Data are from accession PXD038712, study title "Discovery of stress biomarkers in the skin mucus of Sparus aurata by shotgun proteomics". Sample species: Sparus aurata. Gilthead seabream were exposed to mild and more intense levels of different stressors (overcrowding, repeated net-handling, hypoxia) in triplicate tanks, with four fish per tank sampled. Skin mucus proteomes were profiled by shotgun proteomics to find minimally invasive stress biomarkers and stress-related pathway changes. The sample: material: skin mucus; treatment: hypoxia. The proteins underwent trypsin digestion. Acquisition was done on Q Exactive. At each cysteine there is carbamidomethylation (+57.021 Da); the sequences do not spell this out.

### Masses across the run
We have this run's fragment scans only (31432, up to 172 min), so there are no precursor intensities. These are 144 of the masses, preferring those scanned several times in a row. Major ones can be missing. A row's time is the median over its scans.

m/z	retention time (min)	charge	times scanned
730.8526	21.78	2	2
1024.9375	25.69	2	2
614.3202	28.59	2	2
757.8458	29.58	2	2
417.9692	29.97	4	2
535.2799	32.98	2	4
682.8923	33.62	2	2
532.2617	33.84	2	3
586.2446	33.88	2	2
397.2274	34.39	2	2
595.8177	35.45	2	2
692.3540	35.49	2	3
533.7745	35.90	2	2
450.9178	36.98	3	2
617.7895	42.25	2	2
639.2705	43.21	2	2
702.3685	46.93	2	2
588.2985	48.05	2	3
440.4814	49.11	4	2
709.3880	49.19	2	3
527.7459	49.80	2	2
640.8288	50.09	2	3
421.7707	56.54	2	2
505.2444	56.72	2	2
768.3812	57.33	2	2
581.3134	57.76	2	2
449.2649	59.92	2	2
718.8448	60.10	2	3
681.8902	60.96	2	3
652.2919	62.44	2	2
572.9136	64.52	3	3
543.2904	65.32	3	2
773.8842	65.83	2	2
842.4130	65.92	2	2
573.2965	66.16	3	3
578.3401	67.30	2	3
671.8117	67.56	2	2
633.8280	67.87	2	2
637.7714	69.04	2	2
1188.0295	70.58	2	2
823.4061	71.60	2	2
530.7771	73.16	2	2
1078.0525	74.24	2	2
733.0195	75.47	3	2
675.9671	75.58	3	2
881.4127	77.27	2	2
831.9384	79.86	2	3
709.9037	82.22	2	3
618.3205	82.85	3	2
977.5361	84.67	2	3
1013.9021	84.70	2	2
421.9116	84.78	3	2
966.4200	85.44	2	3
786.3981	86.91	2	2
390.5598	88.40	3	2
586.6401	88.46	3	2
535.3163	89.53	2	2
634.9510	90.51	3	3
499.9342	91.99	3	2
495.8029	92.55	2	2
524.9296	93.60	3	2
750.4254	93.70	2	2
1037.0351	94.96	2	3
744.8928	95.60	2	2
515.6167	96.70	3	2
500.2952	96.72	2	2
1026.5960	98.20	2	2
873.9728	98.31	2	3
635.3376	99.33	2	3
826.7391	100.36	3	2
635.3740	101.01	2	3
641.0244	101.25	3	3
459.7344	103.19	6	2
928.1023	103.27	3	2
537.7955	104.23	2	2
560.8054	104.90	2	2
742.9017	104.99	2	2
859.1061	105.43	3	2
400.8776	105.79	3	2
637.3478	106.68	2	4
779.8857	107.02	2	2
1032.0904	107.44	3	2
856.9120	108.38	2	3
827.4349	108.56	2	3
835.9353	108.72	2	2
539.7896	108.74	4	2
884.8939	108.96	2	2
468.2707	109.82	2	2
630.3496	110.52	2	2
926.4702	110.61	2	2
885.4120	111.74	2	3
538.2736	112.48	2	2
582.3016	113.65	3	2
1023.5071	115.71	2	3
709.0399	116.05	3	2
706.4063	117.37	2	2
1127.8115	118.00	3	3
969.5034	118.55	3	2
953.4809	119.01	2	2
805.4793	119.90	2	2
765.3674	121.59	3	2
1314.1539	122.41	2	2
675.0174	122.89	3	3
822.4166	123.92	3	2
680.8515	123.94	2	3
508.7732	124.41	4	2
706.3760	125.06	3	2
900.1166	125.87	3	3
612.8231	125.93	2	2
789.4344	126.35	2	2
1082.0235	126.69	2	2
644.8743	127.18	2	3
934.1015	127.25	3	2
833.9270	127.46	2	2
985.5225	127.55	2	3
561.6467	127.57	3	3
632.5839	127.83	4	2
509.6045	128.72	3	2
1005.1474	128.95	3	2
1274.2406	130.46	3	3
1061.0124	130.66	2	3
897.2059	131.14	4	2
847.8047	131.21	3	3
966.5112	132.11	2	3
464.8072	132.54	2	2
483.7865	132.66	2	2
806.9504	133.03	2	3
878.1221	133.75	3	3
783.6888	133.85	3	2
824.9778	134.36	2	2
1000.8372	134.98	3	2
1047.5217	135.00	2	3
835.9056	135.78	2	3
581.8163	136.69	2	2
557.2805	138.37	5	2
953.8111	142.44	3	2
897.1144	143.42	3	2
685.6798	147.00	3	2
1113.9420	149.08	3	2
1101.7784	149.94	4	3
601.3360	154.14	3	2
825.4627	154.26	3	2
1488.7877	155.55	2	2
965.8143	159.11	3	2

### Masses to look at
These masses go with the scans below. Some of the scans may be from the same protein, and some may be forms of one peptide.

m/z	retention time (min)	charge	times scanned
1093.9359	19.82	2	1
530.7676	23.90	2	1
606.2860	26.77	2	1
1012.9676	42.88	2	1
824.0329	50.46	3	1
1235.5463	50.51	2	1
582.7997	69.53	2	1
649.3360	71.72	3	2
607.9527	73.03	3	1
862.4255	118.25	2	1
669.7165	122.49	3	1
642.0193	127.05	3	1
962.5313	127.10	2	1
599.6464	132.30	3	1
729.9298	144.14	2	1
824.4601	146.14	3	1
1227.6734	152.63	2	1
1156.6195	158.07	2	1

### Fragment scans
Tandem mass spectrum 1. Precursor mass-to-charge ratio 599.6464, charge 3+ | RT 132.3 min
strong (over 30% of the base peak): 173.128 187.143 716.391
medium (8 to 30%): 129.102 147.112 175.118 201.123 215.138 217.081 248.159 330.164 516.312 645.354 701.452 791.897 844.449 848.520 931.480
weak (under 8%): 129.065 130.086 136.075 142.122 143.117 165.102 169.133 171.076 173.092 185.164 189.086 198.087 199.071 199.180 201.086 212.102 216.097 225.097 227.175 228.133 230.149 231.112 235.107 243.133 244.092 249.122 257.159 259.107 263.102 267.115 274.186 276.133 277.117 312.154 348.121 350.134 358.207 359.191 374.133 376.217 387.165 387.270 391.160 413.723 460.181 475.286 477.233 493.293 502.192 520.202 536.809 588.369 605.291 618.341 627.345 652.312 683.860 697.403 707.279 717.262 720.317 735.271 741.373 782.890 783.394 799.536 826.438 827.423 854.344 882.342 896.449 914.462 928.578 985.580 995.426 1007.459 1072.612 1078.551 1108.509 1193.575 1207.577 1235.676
First choice: TLTDMYSHFLLVQTK
P(correct): 0.99
Source protein: NACHT domain-containing protein (A0A671XAQ4)
Ion assignments: 129.10 (y1-H2O) | 130.09 (y1-NH3) | 136.08 (Imm-Y) | 147.11 (y1) | 187.14 (a2) | 215.14 (b2) | 230.15 (y2-H2O) | 248.16 (y2) | 312.15 (internal LTD-H2O) | 330.16 (internal LTD) | 348.12 (internal TDM) | 358.21 (y3-H2O) | 359.19 (y3-NH3) | 376.22 (y3) | 475.29 (y4) | 493.29 (y8^2+) | 536.81 (y9^2+) | 588.37 (y5) | 618.34 (y10^2+) | 683.86 (y11^2+) | 701.45 (y6) | 741.37 (y12^2+) | 782.89 (y13-H2O^2+) | 783.39 (y13-H2O^2+ isotope) | 791.90 (y13^2+) | 848.52 (y7) | 985.58 (y8) | 1072.61 (y9) | 1235.68 (y10)

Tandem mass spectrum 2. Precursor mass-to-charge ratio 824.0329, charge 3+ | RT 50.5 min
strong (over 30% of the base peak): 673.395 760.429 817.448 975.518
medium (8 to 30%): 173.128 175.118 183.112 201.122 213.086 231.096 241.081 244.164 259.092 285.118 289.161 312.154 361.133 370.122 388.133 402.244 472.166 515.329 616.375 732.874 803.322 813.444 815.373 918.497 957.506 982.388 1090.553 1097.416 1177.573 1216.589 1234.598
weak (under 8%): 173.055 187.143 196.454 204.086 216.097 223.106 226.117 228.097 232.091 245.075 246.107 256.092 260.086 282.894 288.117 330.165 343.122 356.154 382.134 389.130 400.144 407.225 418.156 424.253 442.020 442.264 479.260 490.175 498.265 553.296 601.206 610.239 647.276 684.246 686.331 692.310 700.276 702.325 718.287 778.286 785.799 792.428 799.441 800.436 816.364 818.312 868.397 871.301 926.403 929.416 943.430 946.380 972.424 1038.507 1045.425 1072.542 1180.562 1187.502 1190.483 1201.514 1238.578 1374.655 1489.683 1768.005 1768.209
First choice: VTEGSDGTGSDGTGSDETGSGTLLNR
P(correct): 0.90
Source protein: a variant or close relative of NACHT domain-containing protein (A0A671XAQ4)
Ion assignments: 173.13 (a2) | 175.12 (y1) | 183.11 (b2-H2O) | 201.12 (b2) | 216.10 (internal GTG) | 228.10 (internal TGS-H2O) | 246.11 (internal TGS) | 260.09 (internal GSD) | 288.12 (internal TEG) | 289.16 (y2) | 312.15 (b3-H2O) | 330.17 (b3) | 361.13 (internal SDGT) | 389.13 (internal EGSD) | 402.24 (y3) | 442.26 (internal TLLN) | 515.33 (y4) | 616.38 (y5) | 673.40 (y6) | 760.43 (y7) | 799.44 (y8-H2O) | 817.45 (y8) | 918.50 (y9)

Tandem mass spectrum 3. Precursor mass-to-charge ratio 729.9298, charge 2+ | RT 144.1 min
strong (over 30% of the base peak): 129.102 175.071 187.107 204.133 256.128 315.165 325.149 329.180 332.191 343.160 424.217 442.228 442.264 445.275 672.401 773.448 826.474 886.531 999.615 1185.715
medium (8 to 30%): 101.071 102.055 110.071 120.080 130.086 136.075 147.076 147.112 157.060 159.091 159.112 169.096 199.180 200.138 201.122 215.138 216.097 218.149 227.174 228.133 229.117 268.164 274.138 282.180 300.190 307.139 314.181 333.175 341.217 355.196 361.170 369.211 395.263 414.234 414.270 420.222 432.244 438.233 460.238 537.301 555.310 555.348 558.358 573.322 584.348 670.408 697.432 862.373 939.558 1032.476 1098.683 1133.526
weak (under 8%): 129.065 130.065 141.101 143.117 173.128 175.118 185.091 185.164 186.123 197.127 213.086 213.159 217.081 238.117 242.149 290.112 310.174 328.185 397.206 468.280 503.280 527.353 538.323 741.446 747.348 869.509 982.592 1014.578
First choice: SSVSVLLTNLIQGK
P(correct): 0.99
Source protein: NACHT domain-containing protein (A0A671XAQ4)
Ion assignments: 101.07 (Imm-Q) | 129.10 (y1-H2O) | 130.09 (y1-NH3) | 147.08 (a2) | 147.11 (y1) | 157.06 (b2-H2O) | 175.07 (b2) | 185.16 (internal VL-CO) | 186.12 (y2-H2O) | 187.11 (y2-NH3) | 197.13 (internal LT-H2O) | 199.18 (internal LL-CO) | 200.14 (internal NL-CO) | 204.13 (y2) | 213.16 (internal VL) | 215.14 (internal LT) | 216.10 (internal TN) | 227.17 (internal LL) | 228.13 (internal NL) | 242.15 (internal IQ) | 256.13 (b3-H2O) | 274.14 (b3) | 282.18 (internal SVL-H2O) | 300.19 (internal SVL) | 314.18 (y3-H2O) | 315.17 (y3-NH3) | 329.18 (internal LTN) | 332.19 (y3) | 341.22 (internal NLI) | 343.16 (b4-H2O) | 361.17 (b4) | 442.23 (b5-H2O) | 442.26 (internal LLTN) | 445.28 (y4) | 460.24 (b5) | 555.31 (b6-H2O) | 558.36 (y5) | 573.32 (b6) | 672.40 (y6) | 773.45 (y7) | 869.51 (y8-NH3) | 886.53 (y8) | 982.59 (y9-NH3) | 999.62 (y9) | 1014.58 (b10) | 1098.68 (y10) | 1185.72 (y11)
Likely co-fragmented peptide: RILNSLELLTGLDEDAVDAK, 3+, precursor 729.06. Ions: 218.15 (y2) | 333.18 (y3) | 432.24 (y4) | 503.28 (y5) | 584.35 (b5) | 697.43 (b6) | 747.35 (y7) | 826.47 (b7) | 862.37 (y8) | 939.56 (b8) | 1032.48 (y10) | 1133.53 (y11)

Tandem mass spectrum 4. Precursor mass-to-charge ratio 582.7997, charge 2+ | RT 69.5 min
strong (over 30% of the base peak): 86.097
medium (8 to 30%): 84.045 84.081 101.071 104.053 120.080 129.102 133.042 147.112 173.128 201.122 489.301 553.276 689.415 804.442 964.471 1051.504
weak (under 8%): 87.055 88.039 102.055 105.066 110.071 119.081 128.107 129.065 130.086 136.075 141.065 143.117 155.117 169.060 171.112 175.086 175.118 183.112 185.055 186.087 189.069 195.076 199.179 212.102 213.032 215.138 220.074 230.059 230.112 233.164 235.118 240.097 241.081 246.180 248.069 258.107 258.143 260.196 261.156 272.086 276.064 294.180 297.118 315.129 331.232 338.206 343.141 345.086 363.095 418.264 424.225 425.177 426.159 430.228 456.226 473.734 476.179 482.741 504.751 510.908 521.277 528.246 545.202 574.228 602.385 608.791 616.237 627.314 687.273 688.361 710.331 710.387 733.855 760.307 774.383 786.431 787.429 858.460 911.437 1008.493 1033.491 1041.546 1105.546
First choice: ISCDSLASALK
P(correct): 0.99
Source protein: NACHT domain-containing protein (A0A671XAQ4)
Ion assignments: 84.08 (Imm-K-NH3) | 86.10 (Imm-L/I) | 88.04 (Imm-D) | 129.10 (y1-H2O) | 130.09 (y1-NH3) | 133.04 (Imm-C(cam)) | 147.11 (y1) | 173.13 (a2) | 183.11 (b2-H2O) | 201.12 (b2) | 212.10 (internal ASA-H2O) | 220.07 (internal SC-CO) | 230.06 (internal SC-H2O) | 230.11 (internal ASA) | 248.07 (internal SC) | 260.20 (y2) | 276.06 (internal CD) | 331.23 (y3) | 343.14 (b3-H2O) | 345.09 (internal SCD-H2O) | 363.10 (internal SCD) | 418.26 (y4) | 473.73 (y9-H2O^2+) | 476.18 (b4) | 482.74 (y9^2+) | 489.30 (y5) | 545.20 (b5-H2O) | 602.39 (y6) | 689.42 (y7) | 786.43 (y8-H2O) | 804.44 (y8) | 964.47 (y9) | 1033.49 (y10-H2O) | 1051.50 (y10)
Likely co-fragmented peptide: VTQGQEPPHFVSM[+15.9949]FK, 3+, precursor 583.28. Ions: 294.18 (y2) | 528.25 (y4) | 627.31 (y5) | 774.38 (y6) | 911.44 (y7) | 1008.49 (y8) | 1105.55 (y9)

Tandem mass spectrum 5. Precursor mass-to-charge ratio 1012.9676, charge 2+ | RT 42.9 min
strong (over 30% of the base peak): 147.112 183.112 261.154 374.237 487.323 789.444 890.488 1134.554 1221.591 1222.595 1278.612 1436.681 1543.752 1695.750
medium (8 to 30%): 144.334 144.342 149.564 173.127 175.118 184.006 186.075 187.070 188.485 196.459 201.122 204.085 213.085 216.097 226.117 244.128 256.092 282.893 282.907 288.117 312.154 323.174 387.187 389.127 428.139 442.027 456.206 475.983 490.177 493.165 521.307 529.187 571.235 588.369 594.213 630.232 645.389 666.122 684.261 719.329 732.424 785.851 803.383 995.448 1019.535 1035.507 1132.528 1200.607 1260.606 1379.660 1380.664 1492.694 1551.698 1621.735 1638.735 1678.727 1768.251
First choice: VTEGSDGTGSDETGSGTLLNK
P(correct): 0.99
Source protein: a variant or close relative of NACHT domain-containing protein (A0A671XAQ4)
Ion assignments: 147.11 (y1) | 173.13 (a2) | 183.11 (b2-H2O) | 187.07 (internal EG) | 201.12 (b2) | 216.10 (internal GTG) | 244.13 (y2-NH3) | 261.15 (y2) | 288.12 (internal TEG) | 312.15 (b3-H2O) | 374.24 (y3) | 387.19 (b4) | 389.13 (internal EGSD) | 456.21 (b5-H2O) | 487.32 (y4) | 571.24 (b6-H2O) | 588.37 (y5) | 645.39 (y6) | 732.42 (y7) | 789.44 (y8) | 890.49 (y9) | 1019.54 (y10) | 1134.55 (y11) | 1221.59 (y12) | 1222.60 (y12 isotope) | 1260.61 (y13-H2O) | 1278.61 (y13) | 1379.66 (y14) | 1380.66 (y14 isotope) | 1436.68 (y15) | 1551.70 (y16) | 1638.74 (y17) | 1678.73 (y18-NH3) | 1695.75 (y18)

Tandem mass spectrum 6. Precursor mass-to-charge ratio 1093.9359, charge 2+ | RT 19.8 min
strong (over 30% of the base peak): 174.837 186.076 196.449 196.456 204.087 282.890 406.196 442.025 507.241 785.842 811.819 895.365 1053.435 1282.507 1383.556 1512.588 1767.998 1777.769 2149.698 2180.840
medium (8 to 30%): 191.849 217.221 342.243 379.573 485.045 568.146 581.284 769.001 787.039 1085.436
First choice: VTEGCQETGGDGTGSDETGSDK
P(correct): 0.90
Source protein: a variant or close relative of NACHT domain-containing protein (A0A671XAQ4)
Ion assignments: 406.20 (y4) | 507.24 (y5) | 811.82 (y17-H2O^2+) | 895.37 (y9) | 1053.44 (y11) | 1085.44 (prec-NH3^2+) | 1282.51 (y14) | 1383.56 (y15) | 1512.59 (y16)

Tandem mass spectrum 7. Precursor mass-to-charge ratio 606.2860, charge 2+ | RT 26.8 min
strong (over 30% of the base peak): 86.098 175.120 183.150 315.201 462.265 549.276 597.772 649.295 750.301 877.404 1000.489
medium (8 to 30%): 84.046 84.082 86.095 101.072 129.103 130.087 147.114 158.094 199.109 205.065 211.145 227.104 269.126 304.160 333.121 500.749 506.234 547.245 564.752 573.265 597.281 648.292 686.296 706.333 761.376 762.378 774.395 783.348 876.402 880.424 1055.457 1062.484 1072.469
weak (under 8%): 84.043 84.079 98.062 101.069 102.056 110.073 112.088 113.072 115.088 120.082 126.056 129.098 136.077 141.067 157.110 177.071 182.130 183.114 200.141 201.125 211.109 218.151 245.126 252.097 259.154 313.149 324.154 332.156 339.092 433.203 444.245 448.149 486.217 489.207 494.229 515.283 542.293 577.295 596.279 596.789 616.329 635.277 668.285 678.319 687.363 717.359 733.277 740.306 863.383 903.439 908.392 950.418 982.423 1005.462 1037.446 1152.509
First choice: RFSDEDLSSR
P(correct): 0.99
Source protein: NACHT domain-containing protein (A0A671XAQ4)
Ion assignments: 84.04 (Imm-E-H2O) | 86.10 (Imm-L/I) | 120.08 (Imm-F) | 157.11 (y1-H2O) | 158.09 (y1-NH3) | 175.12 (y1) | 245.13 (y2-NH3) | 332.16 (y3-NH3) | 462.27 (y4) | 489.21 (b4-NH3) | 506.23 (b4) | 577.30 (y5) | 597.28 (prec-H2O^2+) | 597.77 (prec-NH3^2+) | 635.28 (b5) | 706.33 (y6) | 733.28 (b6-NH3) | 750.30 (b6) | 863.38 (b7) | 908.39 (y8) | 950.42 (b8) | 1037.45 (b9) | 1055.46 (y9)
Likely co-fragmented peptide: M[+15.9949]GQDLTNEER, 2+, precursor 604.76. Ions: 205.07 (b2) | 304.16 (y2) | 333.12 (b3) | 433.20 (y3) | 448.15 (b4) | 547.25 (y4) | 648.29 (y5) | 761.38 (y6) | 876.40 (y7)

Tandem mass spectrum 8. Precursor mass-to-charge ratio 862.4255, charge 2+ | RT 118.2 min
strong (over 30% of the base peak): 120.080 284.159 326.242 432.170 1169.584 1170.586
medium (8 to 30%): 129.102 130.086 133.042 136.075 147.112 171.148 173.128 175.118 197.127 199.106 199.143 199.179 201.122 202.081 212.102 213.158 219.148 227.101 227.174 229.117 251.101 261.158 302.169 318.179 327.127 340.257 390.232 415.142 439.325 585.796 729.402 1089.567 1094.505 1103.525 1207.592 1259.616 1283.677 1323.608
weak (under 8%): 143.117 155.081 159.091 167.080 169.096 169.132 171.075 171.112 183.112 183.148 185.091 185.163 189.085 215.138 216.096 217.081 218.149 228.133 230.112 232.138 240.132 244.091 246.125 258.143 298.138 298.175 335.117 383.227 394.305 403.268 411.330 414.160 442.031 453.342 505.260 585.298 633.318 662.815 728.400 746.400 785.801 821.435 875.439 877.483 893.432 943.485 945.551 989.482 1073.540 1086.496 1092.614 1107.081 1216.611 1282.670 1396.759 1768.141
First choice: ELELSYNELQDSGVK
P(correct): 0.90
Source protein: a variant or close relative of NACHT domain-containing protein (A0A671XAQ4)
Ion assignments: 129.10 (y1-H2O) | 130.09 (y1-NH3) | 136.08 (Imm-Y) | 147.11 (y1) | 215.14 (a2) | 390.23 (y4) | 505.26 (y5) | 633.32 (y6) | 746.40 (y7) | 875.44 (y8) | 989.48 (y9)
Likely co-fragmented peptide: LLVLLPEQSPGTLANR, 2+, precursor 861.00. Ions: 175.12 (y1) | 227.17 (b2) | 326.24 (b3) | 439.33 (b4) | 728.40 (y7) | 943.49 (y9) | 1169.58 (y11) | 1282.67 (y12)

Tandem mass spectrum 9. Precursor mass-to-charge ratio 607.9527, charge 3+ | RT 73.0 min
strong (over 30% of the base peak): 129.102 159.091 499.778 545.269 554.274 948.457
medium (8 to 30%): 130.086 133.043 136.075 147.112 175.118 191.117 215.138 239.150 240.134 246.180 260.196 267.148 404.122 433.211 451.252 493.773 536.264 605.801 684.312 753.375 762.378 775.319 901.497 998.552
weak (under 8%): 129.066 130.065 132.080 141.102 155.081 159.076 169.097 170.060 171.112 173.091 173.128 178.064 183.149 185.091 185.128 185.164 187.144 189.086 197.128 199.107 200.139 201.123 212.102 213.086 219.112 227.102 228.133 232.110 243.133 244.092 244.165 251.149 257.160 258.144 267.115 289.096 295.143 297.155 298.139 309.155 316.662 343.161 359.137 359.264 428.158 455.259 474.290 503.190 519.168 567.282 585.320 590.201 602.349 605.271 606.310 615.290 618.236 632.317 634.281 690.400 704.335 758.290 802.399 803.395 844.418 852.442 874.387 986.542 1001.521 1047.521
First choice: KQPTCCVWCQDVLK
P(correct): 0.99
Source protein: NACHT domain-containing protein (A0A671XAQ4)
Ion assignments: 129.10 (y1-H2O) | 130.09 (y1-NH3) | 133.04 (Imm-C(cam)) | 147.11 (y1) | 159.09 (Imm-W) | 169.10 (b3-NH3^2+) | 228.13 (b4^2+) | 239.15 (b2-H2O) | 240.13 (b2-NH3) | 257.16 (b2) | 260.20 (y2) | 343.16 (internal QDV) | 359.14 (internal PTC) | 359.26 (y3) | 404.12 (internal CQD) | 455.26 (b4) | 474.29 (y4) | 503.19 (internal CQDV) | 519.17 (internal PTCC) | 585.32 (y5-NH3) | 590.20 (internal WCQD) | 602.35 (y5) | 615.29 (b5) | 618.24 (internal PTCCV) | 758.29 (b6-NH3) | 762.38 (y6) | 775.32 (b6) | 874.39 (b7) | 948.46 (y7) | 1047.52 (y8)

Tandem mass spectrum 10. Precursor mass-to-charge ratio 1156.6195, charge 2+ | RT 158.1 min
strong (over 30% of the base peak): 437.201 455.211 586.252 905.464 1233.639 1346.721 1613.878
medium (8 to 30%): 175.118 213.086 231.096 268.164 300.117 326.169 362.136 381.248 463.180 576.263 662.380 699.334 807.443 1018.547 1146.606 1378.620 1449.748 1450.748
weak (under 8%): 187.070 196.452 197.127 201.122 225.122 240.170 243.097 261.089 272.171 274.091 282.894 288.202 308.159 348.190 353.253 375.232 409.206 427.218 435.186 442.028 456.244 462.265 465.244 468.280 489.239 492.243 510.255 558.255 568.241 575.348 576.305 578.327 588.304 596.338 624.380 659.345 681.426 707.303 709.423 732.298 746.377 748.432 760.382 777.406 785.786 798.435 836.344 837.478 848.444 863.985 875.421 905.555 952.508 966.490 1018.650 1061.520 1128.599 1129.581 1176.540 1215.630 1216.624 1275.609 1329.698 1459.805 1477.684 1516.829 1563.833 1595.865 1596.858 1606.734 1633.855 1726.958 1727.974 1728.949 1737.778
First choice: [-17.0265]-QLTEMLPGILSQLGADSLSSLR
P(correct): 0.90
Source protein: a variant or close relative of Transcription factor BTF3 (LOC115571890, A0A671VFF9)
Ion assignments: 175.12 (y1) | 187.07 (internal AD) | 197.13 (a2) | 201.12 (internal LS) | 213.09 (internal TE-H2O) | 225.12 (b2) | 231.10 (internal TE) | 261.09 (internal EM) | 268.16 (internal LPG) | 288.20 (y2) | 308.16 (b3-H2O) | 326.17 (b3) | 362.14 (internal TEM) | 375.23 (y3) | 381.25 (internal LPGI) | 427.22 (a4) | 437.20 (b4-H2O) | 455.21 (b4) | 462.27 (y4) | 468.28 (internal PGILS) | 558.26 (a5) | 568.24 (b5-H2O) | 575.35 (y5) | 586.25 (b5) | 596.34 (internal PGILSQ) | 662.38 (y6) | 699.33 (b6) | 760.38 (y7-NH3) | 777.41 (y7) | 798.44 (y16-H2O^2+) | 807.44 (y16^2+) | 848.44 (y8) | 863.99 (y17^2+) | 905.46 (y9) | 966.49 (b9) | 1018.55 (y10) | 1128.60 (y11-H2O) | 1129.58 (y11-NH3) | 1146.61 (y11) | 1215.63 (y12-H2O) | 1216.62 (y12-H2O isotope) | 1233.64 (y12) | 1329.70 (y13-NH3) | 1346.72 (y13) | 1459.81 (y14) | 1516.83 (y15) | 1595.87 (y16-H2O) | 1596.86 (y16-NH3) | 1613.88 (y16) | 1726.96 (y17) | 1727.97 (y17 isotope)

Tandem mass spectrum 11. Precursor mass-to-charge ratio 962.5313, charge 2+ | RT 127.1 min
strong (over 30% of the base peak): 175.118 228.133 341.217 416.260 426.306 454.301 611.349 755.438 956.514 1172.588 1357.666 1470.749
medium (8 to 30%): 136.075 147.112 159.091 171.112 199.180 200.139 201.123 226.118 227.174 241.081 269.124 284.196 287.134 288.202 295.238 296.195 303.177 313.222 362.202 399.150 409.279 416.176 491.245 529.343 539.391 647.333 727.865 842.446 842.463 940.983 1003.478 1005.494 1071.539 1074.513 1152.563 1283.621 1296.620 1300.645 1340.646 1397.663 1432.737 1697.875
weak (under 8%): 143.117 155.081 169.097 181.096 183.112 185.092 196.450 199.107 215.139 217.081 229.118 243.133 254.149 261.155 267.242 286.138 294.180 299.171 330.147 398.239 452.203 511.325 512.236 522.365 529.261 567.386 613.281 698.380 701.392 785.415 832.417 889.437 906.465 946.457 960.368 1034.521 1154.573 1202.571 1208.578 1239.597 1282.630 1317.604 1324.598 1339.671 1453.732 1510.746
First choice: LIGGLLGQTDNSPEIIQR
P(correct): 0.35
Close rivals: LLGGLLGQTDNSPELIQR (confidence 0.30); LLGGLLGQTDNSPEIIQR (confidence 0.30)
These differ only by I and L, which have the same mass.
Source protein: a variant or close relative of NACHT domain-containing protein (A0A671XAQ4)
Ion assignments (top candidate): 143.12 (internal IG-CO) | 171.11 (internal IG) | 175.12 (y1) | 185.09 (internal SP) | 199.18 (a2) | 215.14 (internal EI-CO) | 217.08 (internal TD) | 227.17 (b2) | 228.13 (internal IGG) | 243.13 (internal EI) | 269.12 (internal GQT-H2O) | 284.20 (b3) | 287.13 (internal GQT) | 299.17 (internal LGQ) | 303.18 (y2) | 313.22 (a4) | 341.22 (b4) | 416.26 (y3) | 426.31 (a5) | 454.30 (b5) | 529.34 (y4) | 539.39 (a6) | 567.39 (b6) | 755.44 (y6) | 842.46 (y7) | 956.51 (y8) | 1071.54 (y9) | 1154.57 (y10-H2O) | 1172.59 (y10) | 1282.63 (y11-H2O) | 1283.62 (y11-NH3) | 1300.65 (y11) | 1340.65 (y12-NH3) | 1357.67 (y12) | 1453.73 (y13-NH3) | 1470.75 (y13) | 1697.88 (y16)

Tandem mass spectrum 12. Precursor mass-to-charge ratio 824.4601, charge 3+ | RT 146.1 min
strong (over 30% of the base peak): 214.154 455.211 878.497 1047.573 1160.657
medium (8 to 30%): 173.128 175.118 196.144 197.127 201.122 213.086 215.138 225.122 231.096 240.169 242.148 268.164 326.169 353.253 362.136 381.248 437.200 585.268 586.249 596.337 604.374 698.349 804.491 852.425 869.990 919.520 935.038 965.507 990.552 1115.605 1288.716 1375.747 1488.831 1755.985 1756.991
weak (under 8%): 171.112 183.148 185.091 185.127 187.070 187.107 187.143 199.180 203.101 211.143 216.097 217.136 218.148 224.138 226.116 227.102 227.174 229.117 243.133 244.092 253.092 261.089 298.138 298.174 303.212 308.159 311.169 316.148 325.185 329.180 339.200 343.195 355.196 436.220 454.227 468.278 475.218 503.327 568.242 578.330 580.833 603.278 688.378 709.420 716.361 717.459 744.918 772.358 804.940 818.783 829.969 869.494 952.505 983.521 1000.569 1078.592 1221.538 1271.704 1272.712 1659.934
First choice: QLTEMLPGILSQLGADSLTSLRK
P(correct): 0.99
Source protein: Transcription factor BTF3 (LOC115571890, A0A671VFF9)
Ion assignments: 171.11 (internal GI) | 173.13 (internal LS-CO) | 183.15 (internal LP-CO) | 187.07 (internal AD) | 187.14 (internal LT-CO) | 197.13 (internal LT-H2O) | 199.18 (internal IL-CO) | 201.12 (internal LS) | 203.10 (internal TE-CO) | 211.14 (internal LP) | 213.09 (internal TE-H2O) | 214.15 (a2) | 215.14 (internal LT) | 216.10 (internal SQ) | 224.14 (b2-H2O) | 225.12 (b2-NH3) | 227.17 (internal IL) | 231.10 (internal TE) | 242.15 (b2) | 244.09 (internal GAD) | 261.09 (internal EM) | 268.16 (internal LPG) | 298.14 (internal DSL-H2O) | 303.21 (y2) | 311.17 (internal LSQ-H2O) | 316.15 (internal DSL) | 325.19 (b3-H2O) | 326.17 (b3-NH3) | 329.18 (internal LSQ) | 343.20 (b3) | 362.14 (internal TEM) | 381.25 (internal LPGI) | 454.23 (b4-H2O) | 455.21 (b4-NH3) | 468.28 (internal PGILS) | 475.22 (internal LTEM) | 503.33 (y4) | 580.83 (y11^2+) | 585.27 (b5-H2O) | 586.25 (b5-NH3) | 596.34 (internal PGILSQ) | 603.28 (b5) | 604.37 (y5) | 688.38 (y13^2+) | 698.35 (b6-H2O) | 716.36 (b6) | 717.46 (y6) | 744.92 (y14^2+) | 804.49 (y7) | 818.78 (prec-NH3^3+) | 829.97 (y16^2+) | 852.43 (b8-H2O) | 869.49 (y17-H2O^2+) | 869.99 (y17-NH3^2+) | 878.50 (y17^2+) | 919.52 (y8) | 935.04 (y18^2+) | 965.51 (b9-H2O) | 983.52 (b9) | 990.55 (y9) | 1047.57 (y10) | 1078.59 (b10-H2O) | 1115.61 (y21^2+) | 1160.66 (y11) | 1288.72 (y12) | 1375.75 (y13) | 1488.83 (y14) | 1755.99 (y17) | 1756.99 (y17 isotope)

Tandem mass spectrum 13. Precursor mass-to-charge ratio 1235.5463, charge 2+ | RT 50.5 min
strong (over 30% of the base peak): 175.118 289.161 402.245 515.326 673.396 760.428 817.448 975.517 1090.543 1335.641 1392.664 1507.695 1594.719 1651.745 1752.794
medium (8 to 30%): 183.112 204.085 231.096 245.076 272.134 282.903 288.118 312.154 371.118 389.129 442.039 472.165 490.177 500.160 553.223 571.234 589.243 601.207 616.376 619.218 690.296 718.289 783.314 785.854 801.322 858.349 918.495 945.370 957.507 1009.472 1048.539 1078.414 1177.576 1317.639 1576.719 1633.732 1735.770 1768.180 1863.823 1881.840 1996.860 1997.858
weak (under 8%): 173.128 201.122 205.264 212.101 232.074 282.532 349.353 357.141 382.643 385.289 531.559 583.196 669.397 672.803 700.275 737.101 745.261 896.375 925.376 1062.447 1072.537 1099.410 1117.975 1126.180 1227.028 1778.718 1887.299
The same neutral mass as scan 2, in a different charge state and at about the same time. Recurring here: that scan's y2, y3, y4, y5, y6, y7, y8 and y9.
First choice: VTEGSDGTGSDGTGSDETGSGTLLNR
P(correct): 0.90
Source protein: a variant or close relative of NACHT domain-containing protein (A0A671XAQ4)
Ion assignments: 173.13 (a2) | 175.12 (y1) | 183.11 (b2-H2O) | 201.12 (b2) | 272.13 (y2-NH3) | 288.12 (internal TEG) | 289.16 (y2) | 312.15 (b3-H2O) | 389.13 (internal EGSD) | 402.25 (y3) | 515.33 (y4) | 571.23 (b6-H2O) | 589.24 (b6) | 616.38 (y5) | 673.40 (y6) | 760.43 (y7) | 817.45 (y8) | 918.50 (y9) | 1062.45 (y23-NH3^2+) | 1227.03 (prec-NH3^2+) | 1863.82 (y20-H2O) | 1881.84 (y20) | 1996.86 (y21) | 1997.86 (y21 isotope)

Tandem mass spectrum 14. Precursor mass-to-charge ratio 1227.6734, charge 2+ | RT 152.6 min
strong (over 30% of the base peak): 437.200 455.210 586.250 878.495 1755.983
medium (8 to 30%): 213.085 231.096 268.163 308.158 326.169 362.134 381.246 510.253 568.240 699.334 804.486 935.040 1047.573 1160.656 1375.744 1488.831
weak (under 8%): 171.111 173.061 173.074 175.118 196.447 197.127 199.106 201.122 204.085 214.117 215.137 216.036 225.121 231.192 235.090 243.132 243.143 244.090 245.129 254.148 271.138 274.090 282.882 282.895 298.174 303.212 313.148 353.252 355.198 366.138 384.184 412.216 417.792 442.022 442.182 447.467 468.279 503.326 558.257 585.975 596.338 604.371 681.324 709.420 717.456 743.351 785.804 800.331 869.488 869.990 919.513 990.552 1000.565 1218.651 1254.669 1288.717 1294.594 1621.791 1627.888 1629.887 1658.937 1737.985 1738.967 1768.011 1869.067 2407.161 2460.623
Relative to scan 12, the neutral mass is about 17.03 Da lighter. Recurring here: that scan's y10, y11, y12, y13, y14, y17, y17^2+ and y18^2+. Moved by the same mass: that scan's b2 to 225.12, b3 to 326.17, b5 to 586.25, b6 to 699.33.
First choice: [-17.0265]-QLTEMLPGILSQLGADSLTSLRK
P(correct): 0.99
Source protein: Transcription factor BTF3 (LOC115571890, A0A671VFF9)
Ion assignments: 171.11 (internal GI) | 197.13 (a2) | 201.12 (internal LS) | 213.09 (internal TE-H2O) | 215.14 (internal LT) | 225.12 (b2) | 231.10 (internal TE) | 244.09 (internal GAD) | 245.13 (internal ML) | 268.16 (internal LPG) | 298.17 (a3) | 303.21 (y2) | 308.16 (b3-H2O) | 326.17 (b3) | 362.13 (internal TEM) | 381.25 (internal LPGI) | 437.20 (b4-H2O) | 455.21 (b4) | 468.28 (internal PGILS) | 503.33 (y4) | 558.26 (a5) | 568.24 (b5-H2O) | 586.25 (b5) | 596.34 (internal PGILSQ) | 604.37 (y5) | 681.32 (b6-H2O) | 699.33 (b6) | 717.46 (y6) | 804.49 (y7) | 869.49 (y17-H2O^2+) | 869.99 (y17-NH3^2+) | 878.50 (y17^2+) | 919.51 (y8) | 935.04 (y18^2+) | 990.55 (y9) | 1000.57 (y19^2+) | 1047.57 (y10) | 1160.66 (y11) | 1218.65 (prec-H2O^2+) | 1288.72 (y12) | 1375.74 (y13) | 1488.83 (y14) | 1658.94 (y16) | 1737.99 (y17-H2O) | 1738.97 (y17-NH3) | 1755.98 (y17) | 1869.07 (y18)

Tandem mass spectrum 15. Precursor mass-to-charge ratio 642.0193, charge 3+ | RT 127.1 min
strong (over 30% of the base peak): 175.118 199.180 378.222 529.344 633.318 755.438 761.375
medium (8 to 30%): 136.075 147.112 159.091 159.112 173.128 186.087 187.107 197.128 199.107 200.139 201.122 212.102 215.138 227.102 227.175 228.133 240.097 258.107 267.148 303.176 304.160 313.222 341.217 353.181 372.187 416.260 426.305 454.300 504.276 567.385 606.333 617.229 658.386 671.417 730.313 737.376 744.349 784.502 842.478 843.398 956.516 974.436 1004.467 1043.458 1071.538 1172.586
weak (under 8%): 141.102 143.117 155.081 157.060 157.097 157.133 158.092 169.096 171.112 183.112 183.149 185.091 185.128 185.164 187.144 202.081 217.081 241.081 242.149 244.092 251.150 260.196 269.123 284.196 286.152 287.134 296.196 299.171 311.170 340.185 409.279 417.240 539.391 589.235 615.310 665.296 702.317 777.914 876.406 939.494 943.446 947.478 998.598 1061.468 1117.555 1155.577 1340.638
First choice: LIGGLLGQTDNSPEIIQR
P(correct): 0.35
Close rivals: LLGGLLGQTDNSPELIQR (confidence 0.30); LLGGLLGQTDNSPEIIQR (confidence 0.30)
These differ only by I and L, which have the same mass.
Source protein: a variant or close relative of NACHT domain-containing protein (A0A671XAQ4)
Ion assignments (top candidate): 158.09 (y1-NH3) | 175.12 (y1) | 199.18 (a2) | 227.18 (b2) | 228.13 (internal IGG) | 269.12 (internal GQT-H2O) | 284.20 (b3) | 286.15 (y2-NH3) | 287.13 (internal GQT) | 299.17 (internal LGQ) | 303.18 (y2) | 313.22 (a4) | 340.19 (internal PEI) | 341.22 (b4) | 378.22 (y6^2+) | 416.26 (y3) | 426.31 (a5) | 454.30 (b5) | 529.34 (y4) | 539.39 (a6) | 567.39 (b6) | 658.39 (y5) | 755.44 (y6) | 842.48 (y7) | 939.49 (y8-NH3) | 956.52 (y8) | 1071.54 (y9) | 1172.59 (y10) | 1340.64 (y12-NH3)

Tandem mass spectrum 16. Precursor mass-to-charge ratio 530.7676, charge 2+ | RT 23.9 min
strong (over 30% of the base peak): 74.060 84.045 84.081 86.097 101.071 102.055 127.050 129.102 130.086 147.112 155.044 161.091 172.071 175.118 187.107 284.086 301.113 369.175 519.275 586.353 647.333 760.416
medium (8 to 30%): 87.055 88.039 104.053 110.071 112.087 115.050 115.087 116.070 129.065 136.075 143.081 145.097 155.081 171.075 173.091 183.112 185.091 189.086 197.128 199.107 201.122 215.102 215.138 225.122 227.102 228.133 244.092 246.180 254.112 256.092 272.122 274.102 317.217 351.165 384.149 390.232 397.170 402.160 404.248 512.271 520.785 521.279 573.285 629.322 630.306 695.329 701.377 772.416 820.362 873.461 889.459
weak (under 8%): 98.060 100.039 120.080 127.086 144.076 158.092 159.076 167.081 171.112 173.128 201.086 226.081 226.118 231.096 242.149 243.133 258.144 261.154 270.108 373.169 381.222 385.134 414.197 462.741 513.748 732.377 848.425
First choice: GNELQASDVK
P(correct): 0.99
Source protein: a variant or close relative of NACHT domain-containing protein (A0A671XAQ4)
Ion assignments: 84.05 (Imm-E-H2O) | 84.08 (Imm-K-NH3) | 86.10 (Imm-L/I) | 87.06 (Imm-N) | 88.04 (Imm-D) | 101.07 (Imm-Q) | 102.06 (Imm-E) | 129.10 (y1-H2O) | 130.09 (y1-NH3) | 144.08 (a2) | 147.11 (y1) | 155.04 (b2-NH3) | 172.07 (b2) | 246.18 (y2) | 256.09 (internal ASD-H2O) | 274.10 (internal ASD) | 284.09 (b3-NH3) | 301.11 (b3) | 373.17 (internal ASDV) | 397.17 (b4-NH3) | 402.16 (internal QASD) | 414.20 (b4) | 519.28 (y5) | 629.32 (y6-H2O) | 630.31 (y6-NH3) | 647.33 (y6) | 760.42 (y7) | 889.46 (y8)

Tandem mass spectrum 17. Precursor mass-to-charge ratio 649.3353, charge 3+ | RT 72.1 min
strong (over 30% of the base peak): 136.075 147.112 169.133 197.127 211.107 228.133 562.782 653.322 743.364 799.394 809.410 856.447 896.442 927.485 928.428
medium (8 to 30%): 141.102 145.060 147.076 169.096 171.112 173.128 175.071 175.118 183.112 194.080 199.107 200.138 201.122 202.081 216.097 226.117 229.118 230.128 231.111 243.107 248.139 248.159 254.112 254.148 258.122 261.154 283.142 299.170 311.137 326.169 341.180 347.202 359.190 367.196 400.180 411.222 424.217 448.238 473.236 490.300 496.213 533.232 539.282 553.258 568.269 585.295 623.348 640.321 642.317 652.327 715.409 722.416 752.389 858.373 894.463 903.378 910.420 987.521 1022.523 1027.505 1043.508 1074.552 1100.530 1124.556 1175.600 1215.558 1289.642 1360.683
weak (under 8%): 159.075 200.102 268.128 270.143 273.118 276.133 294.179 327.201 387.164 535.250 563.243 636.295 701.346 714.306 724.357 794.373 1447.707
First choice: VQASLSANTFAITGHAETK
P(correct): 0.99
Source protein: Transcription factor BTF3 (LOC115571890, A0A671VFF9)
Ion assignments: 147.11 (y1) | 200.14 (a2) | 211.11 (b2-NH3) | 228.13 (b2) | 248.16 (y2) | 273.12 (internal SAN) | 299.17 (b3) | 359.19 (y3-H2O) | 448.24 (y4) | 568.27 (y5-NH3) | 585.30 (y5) | 640.32 (b7-NH3) | 642.32 (y6) | 724.36 (y14^2+) | 743.36 (y7) | 856.45 (y8) | 927.49 (y9) | 1074.55 (y10) | 1175.60 (y11) | 1289.64 (y12) | 1360.68 (y13) | 1447.71 (y14)

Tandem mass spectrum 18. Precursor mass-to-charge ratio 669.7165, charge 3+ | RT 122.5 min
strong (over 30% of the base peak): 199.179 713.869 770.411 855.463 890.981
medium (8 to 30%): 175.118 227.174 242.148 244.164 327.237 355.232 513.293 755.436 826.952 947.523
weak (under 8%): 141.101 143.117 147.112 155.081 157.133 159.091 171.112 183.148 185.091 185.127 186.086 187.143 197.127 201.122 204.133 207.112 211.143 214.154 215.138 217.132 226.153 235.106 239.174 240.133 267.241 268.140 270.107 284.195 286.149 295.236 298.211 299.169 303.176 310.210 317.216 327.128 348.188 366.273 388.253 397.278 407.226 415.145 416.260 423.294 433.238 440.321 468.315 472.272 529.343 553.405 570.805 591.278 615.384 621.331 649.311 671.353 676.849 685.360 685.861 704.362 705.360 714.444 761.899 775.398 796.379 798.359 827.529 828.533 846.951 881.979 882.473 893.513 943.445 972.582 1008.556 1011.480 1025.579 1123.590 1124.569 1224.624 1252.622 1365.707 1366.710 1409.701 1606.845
First choice: LLAGLLGQTDNRPEIIQR
P(correct): 0.99
Source protein: a variant or close relative of NACHT domain-containing protein (A0A671XAQ4)
Ion assignments: 143.12 (internal GL-CO) | 157.13 (internal LA-CO) | 171.11 (internal GL) | 175.12 (y1) | 185.13 (internal LA) | 186.09 (internal GQ) | 199.18 (a2) | 214.15 (internal IQ-CO) | 227.17 (b2) | 242.15 (internal IQ) | 284.20 (internal GLL) | 286.15 (y2-NH3) | 298.21 (b3) | 299.17 (internal LGQ) | 303.18 (y2) | 327.24 (a4) | 355.23 (b4) | 416.26 (y3) | 440.32 (a5) | 468.32 (b5) | 513.29 (y8^2+) | 529.34 (y4) | 570.81 (y9^2+) | 621.33 (y10^2+) | 676.85 (y11-NH3^2+) | 685.36 (y11^2+) | 685.86 (y11^2+ isotope) | 705.36 (y12-NH3^2+) | 713.87 (y12^2+) | 755.44 (y6) | 761.90 (y13-NH3^2+) | 770.41 (y13^2+) | 826.95 (y14^2+) | 846.95 (y15-NH3^2+) | 855.46 (y15^2+) | 881.98 (y16-H2O^2+) | 882.47 (y16-NH3^2+) | 890.98 (y16^2+) | 947.52 (y17^2+) | 1008.56 (y8-NH3) | 1025.58 (y8) | 1224.62 (y10-NH3) | 1409.70 (y12-NH3)

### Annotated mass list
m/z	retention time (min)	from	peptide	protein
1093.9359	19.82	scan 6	VTEGCQETGGDGTGSDETGSDK	a variant or close relative of NACHT domain-containing protein (A0A671XAQ4)
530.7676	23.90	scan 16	GNELQASDVK	a variant or close relative of NACHT domain-containing protein (A0A671XAQ4)
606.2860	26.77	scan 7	RFSDEDLSSR	NACHT domain-containing protein (A0A671XAQ4)
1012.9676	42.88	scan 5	VTEGSDGTGSDETGSGTLLNK	a variant or close relative of NACHT domain-containing protein (A0A671XAQ4)
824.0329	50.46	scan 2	VTEGSDGTGSDGTGSDETGSGTLLNR	a variant or close relative of NACHT domain-containing protein (A0A671XAQ4)
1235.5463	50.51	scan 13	VTEGSDGTGSDGTGSDETGSGTLLNR	a variant or close relative of NACHT domain-containing protein (A0A671XAQ4)
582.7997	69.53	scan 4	ISCDSLASALK	NACHT domain-containing protein (A0A671XAQ4)
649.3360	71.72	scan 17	VQASLSANTFAITGHAETK	Transcription factor BTF3 (A0A671VFF9)
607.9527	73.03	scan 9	KQPTCCVWCQDVLK	NACHT domain-containing protein (A0A671XAQ4)
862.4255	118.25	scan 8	ELELSYNELQDSGVK	a variant or close relative of NACHT domain-containing protein (A0A671XAQ4)
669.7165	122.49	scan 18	LLAGLLGQTDNRPEIIQR	a variant or close relative of NACHT domain-containing protein (A0A671XAQ4)
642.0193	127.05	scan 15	LIGGLLGQTDNSPEIIQR (I or L uncertain)	a variant or close relative of NACHT domain-containing protein (A0A671XAQ4)
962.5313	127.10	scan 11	LIGGLLGQTDNSPEIIQR (I or L uncertain)	a variant or close relative of NACHT domain-containing protein (A0A671XAQ4)
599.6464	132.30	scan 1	TLTDMYSHFLLVQTK	NACHT domain-containing protein (A0A671XAQ4)
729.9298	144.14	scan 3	SSVSVLLTNLIQGK	NACHT domain-containing protein (A0A671XAQ4)
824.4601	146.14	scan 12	QLTEMLPGILSQLGADSLTSLRK	Transcription factor BTF3 (A0A671VFF9)
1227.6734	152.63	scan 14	[-17.0265]-QLTEMLPGILSQLGADSLTSLRK	Transcription factor BTF3 (A0A671VFF9)
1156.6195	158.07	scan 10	[-17.0265]-QLTEMLPGILSQLGADSLSSLR	a variant or close relative of Transcription factor BTF3 (A0A671VFF9)

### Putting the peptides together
- Scans 1, 2, 3, 4, 5, 6, 7, 8, 9, 11, 13, 15, 16 and 18: 12 peptides of NACHT domain-containing protein (A0A671XAQ4) or of its close relatives.
- Scans 10, 12, 14 and 17: 3 peptides of Transcription factor BTF3 (LOC115571890, A0A671VFF9) or of its close relatives.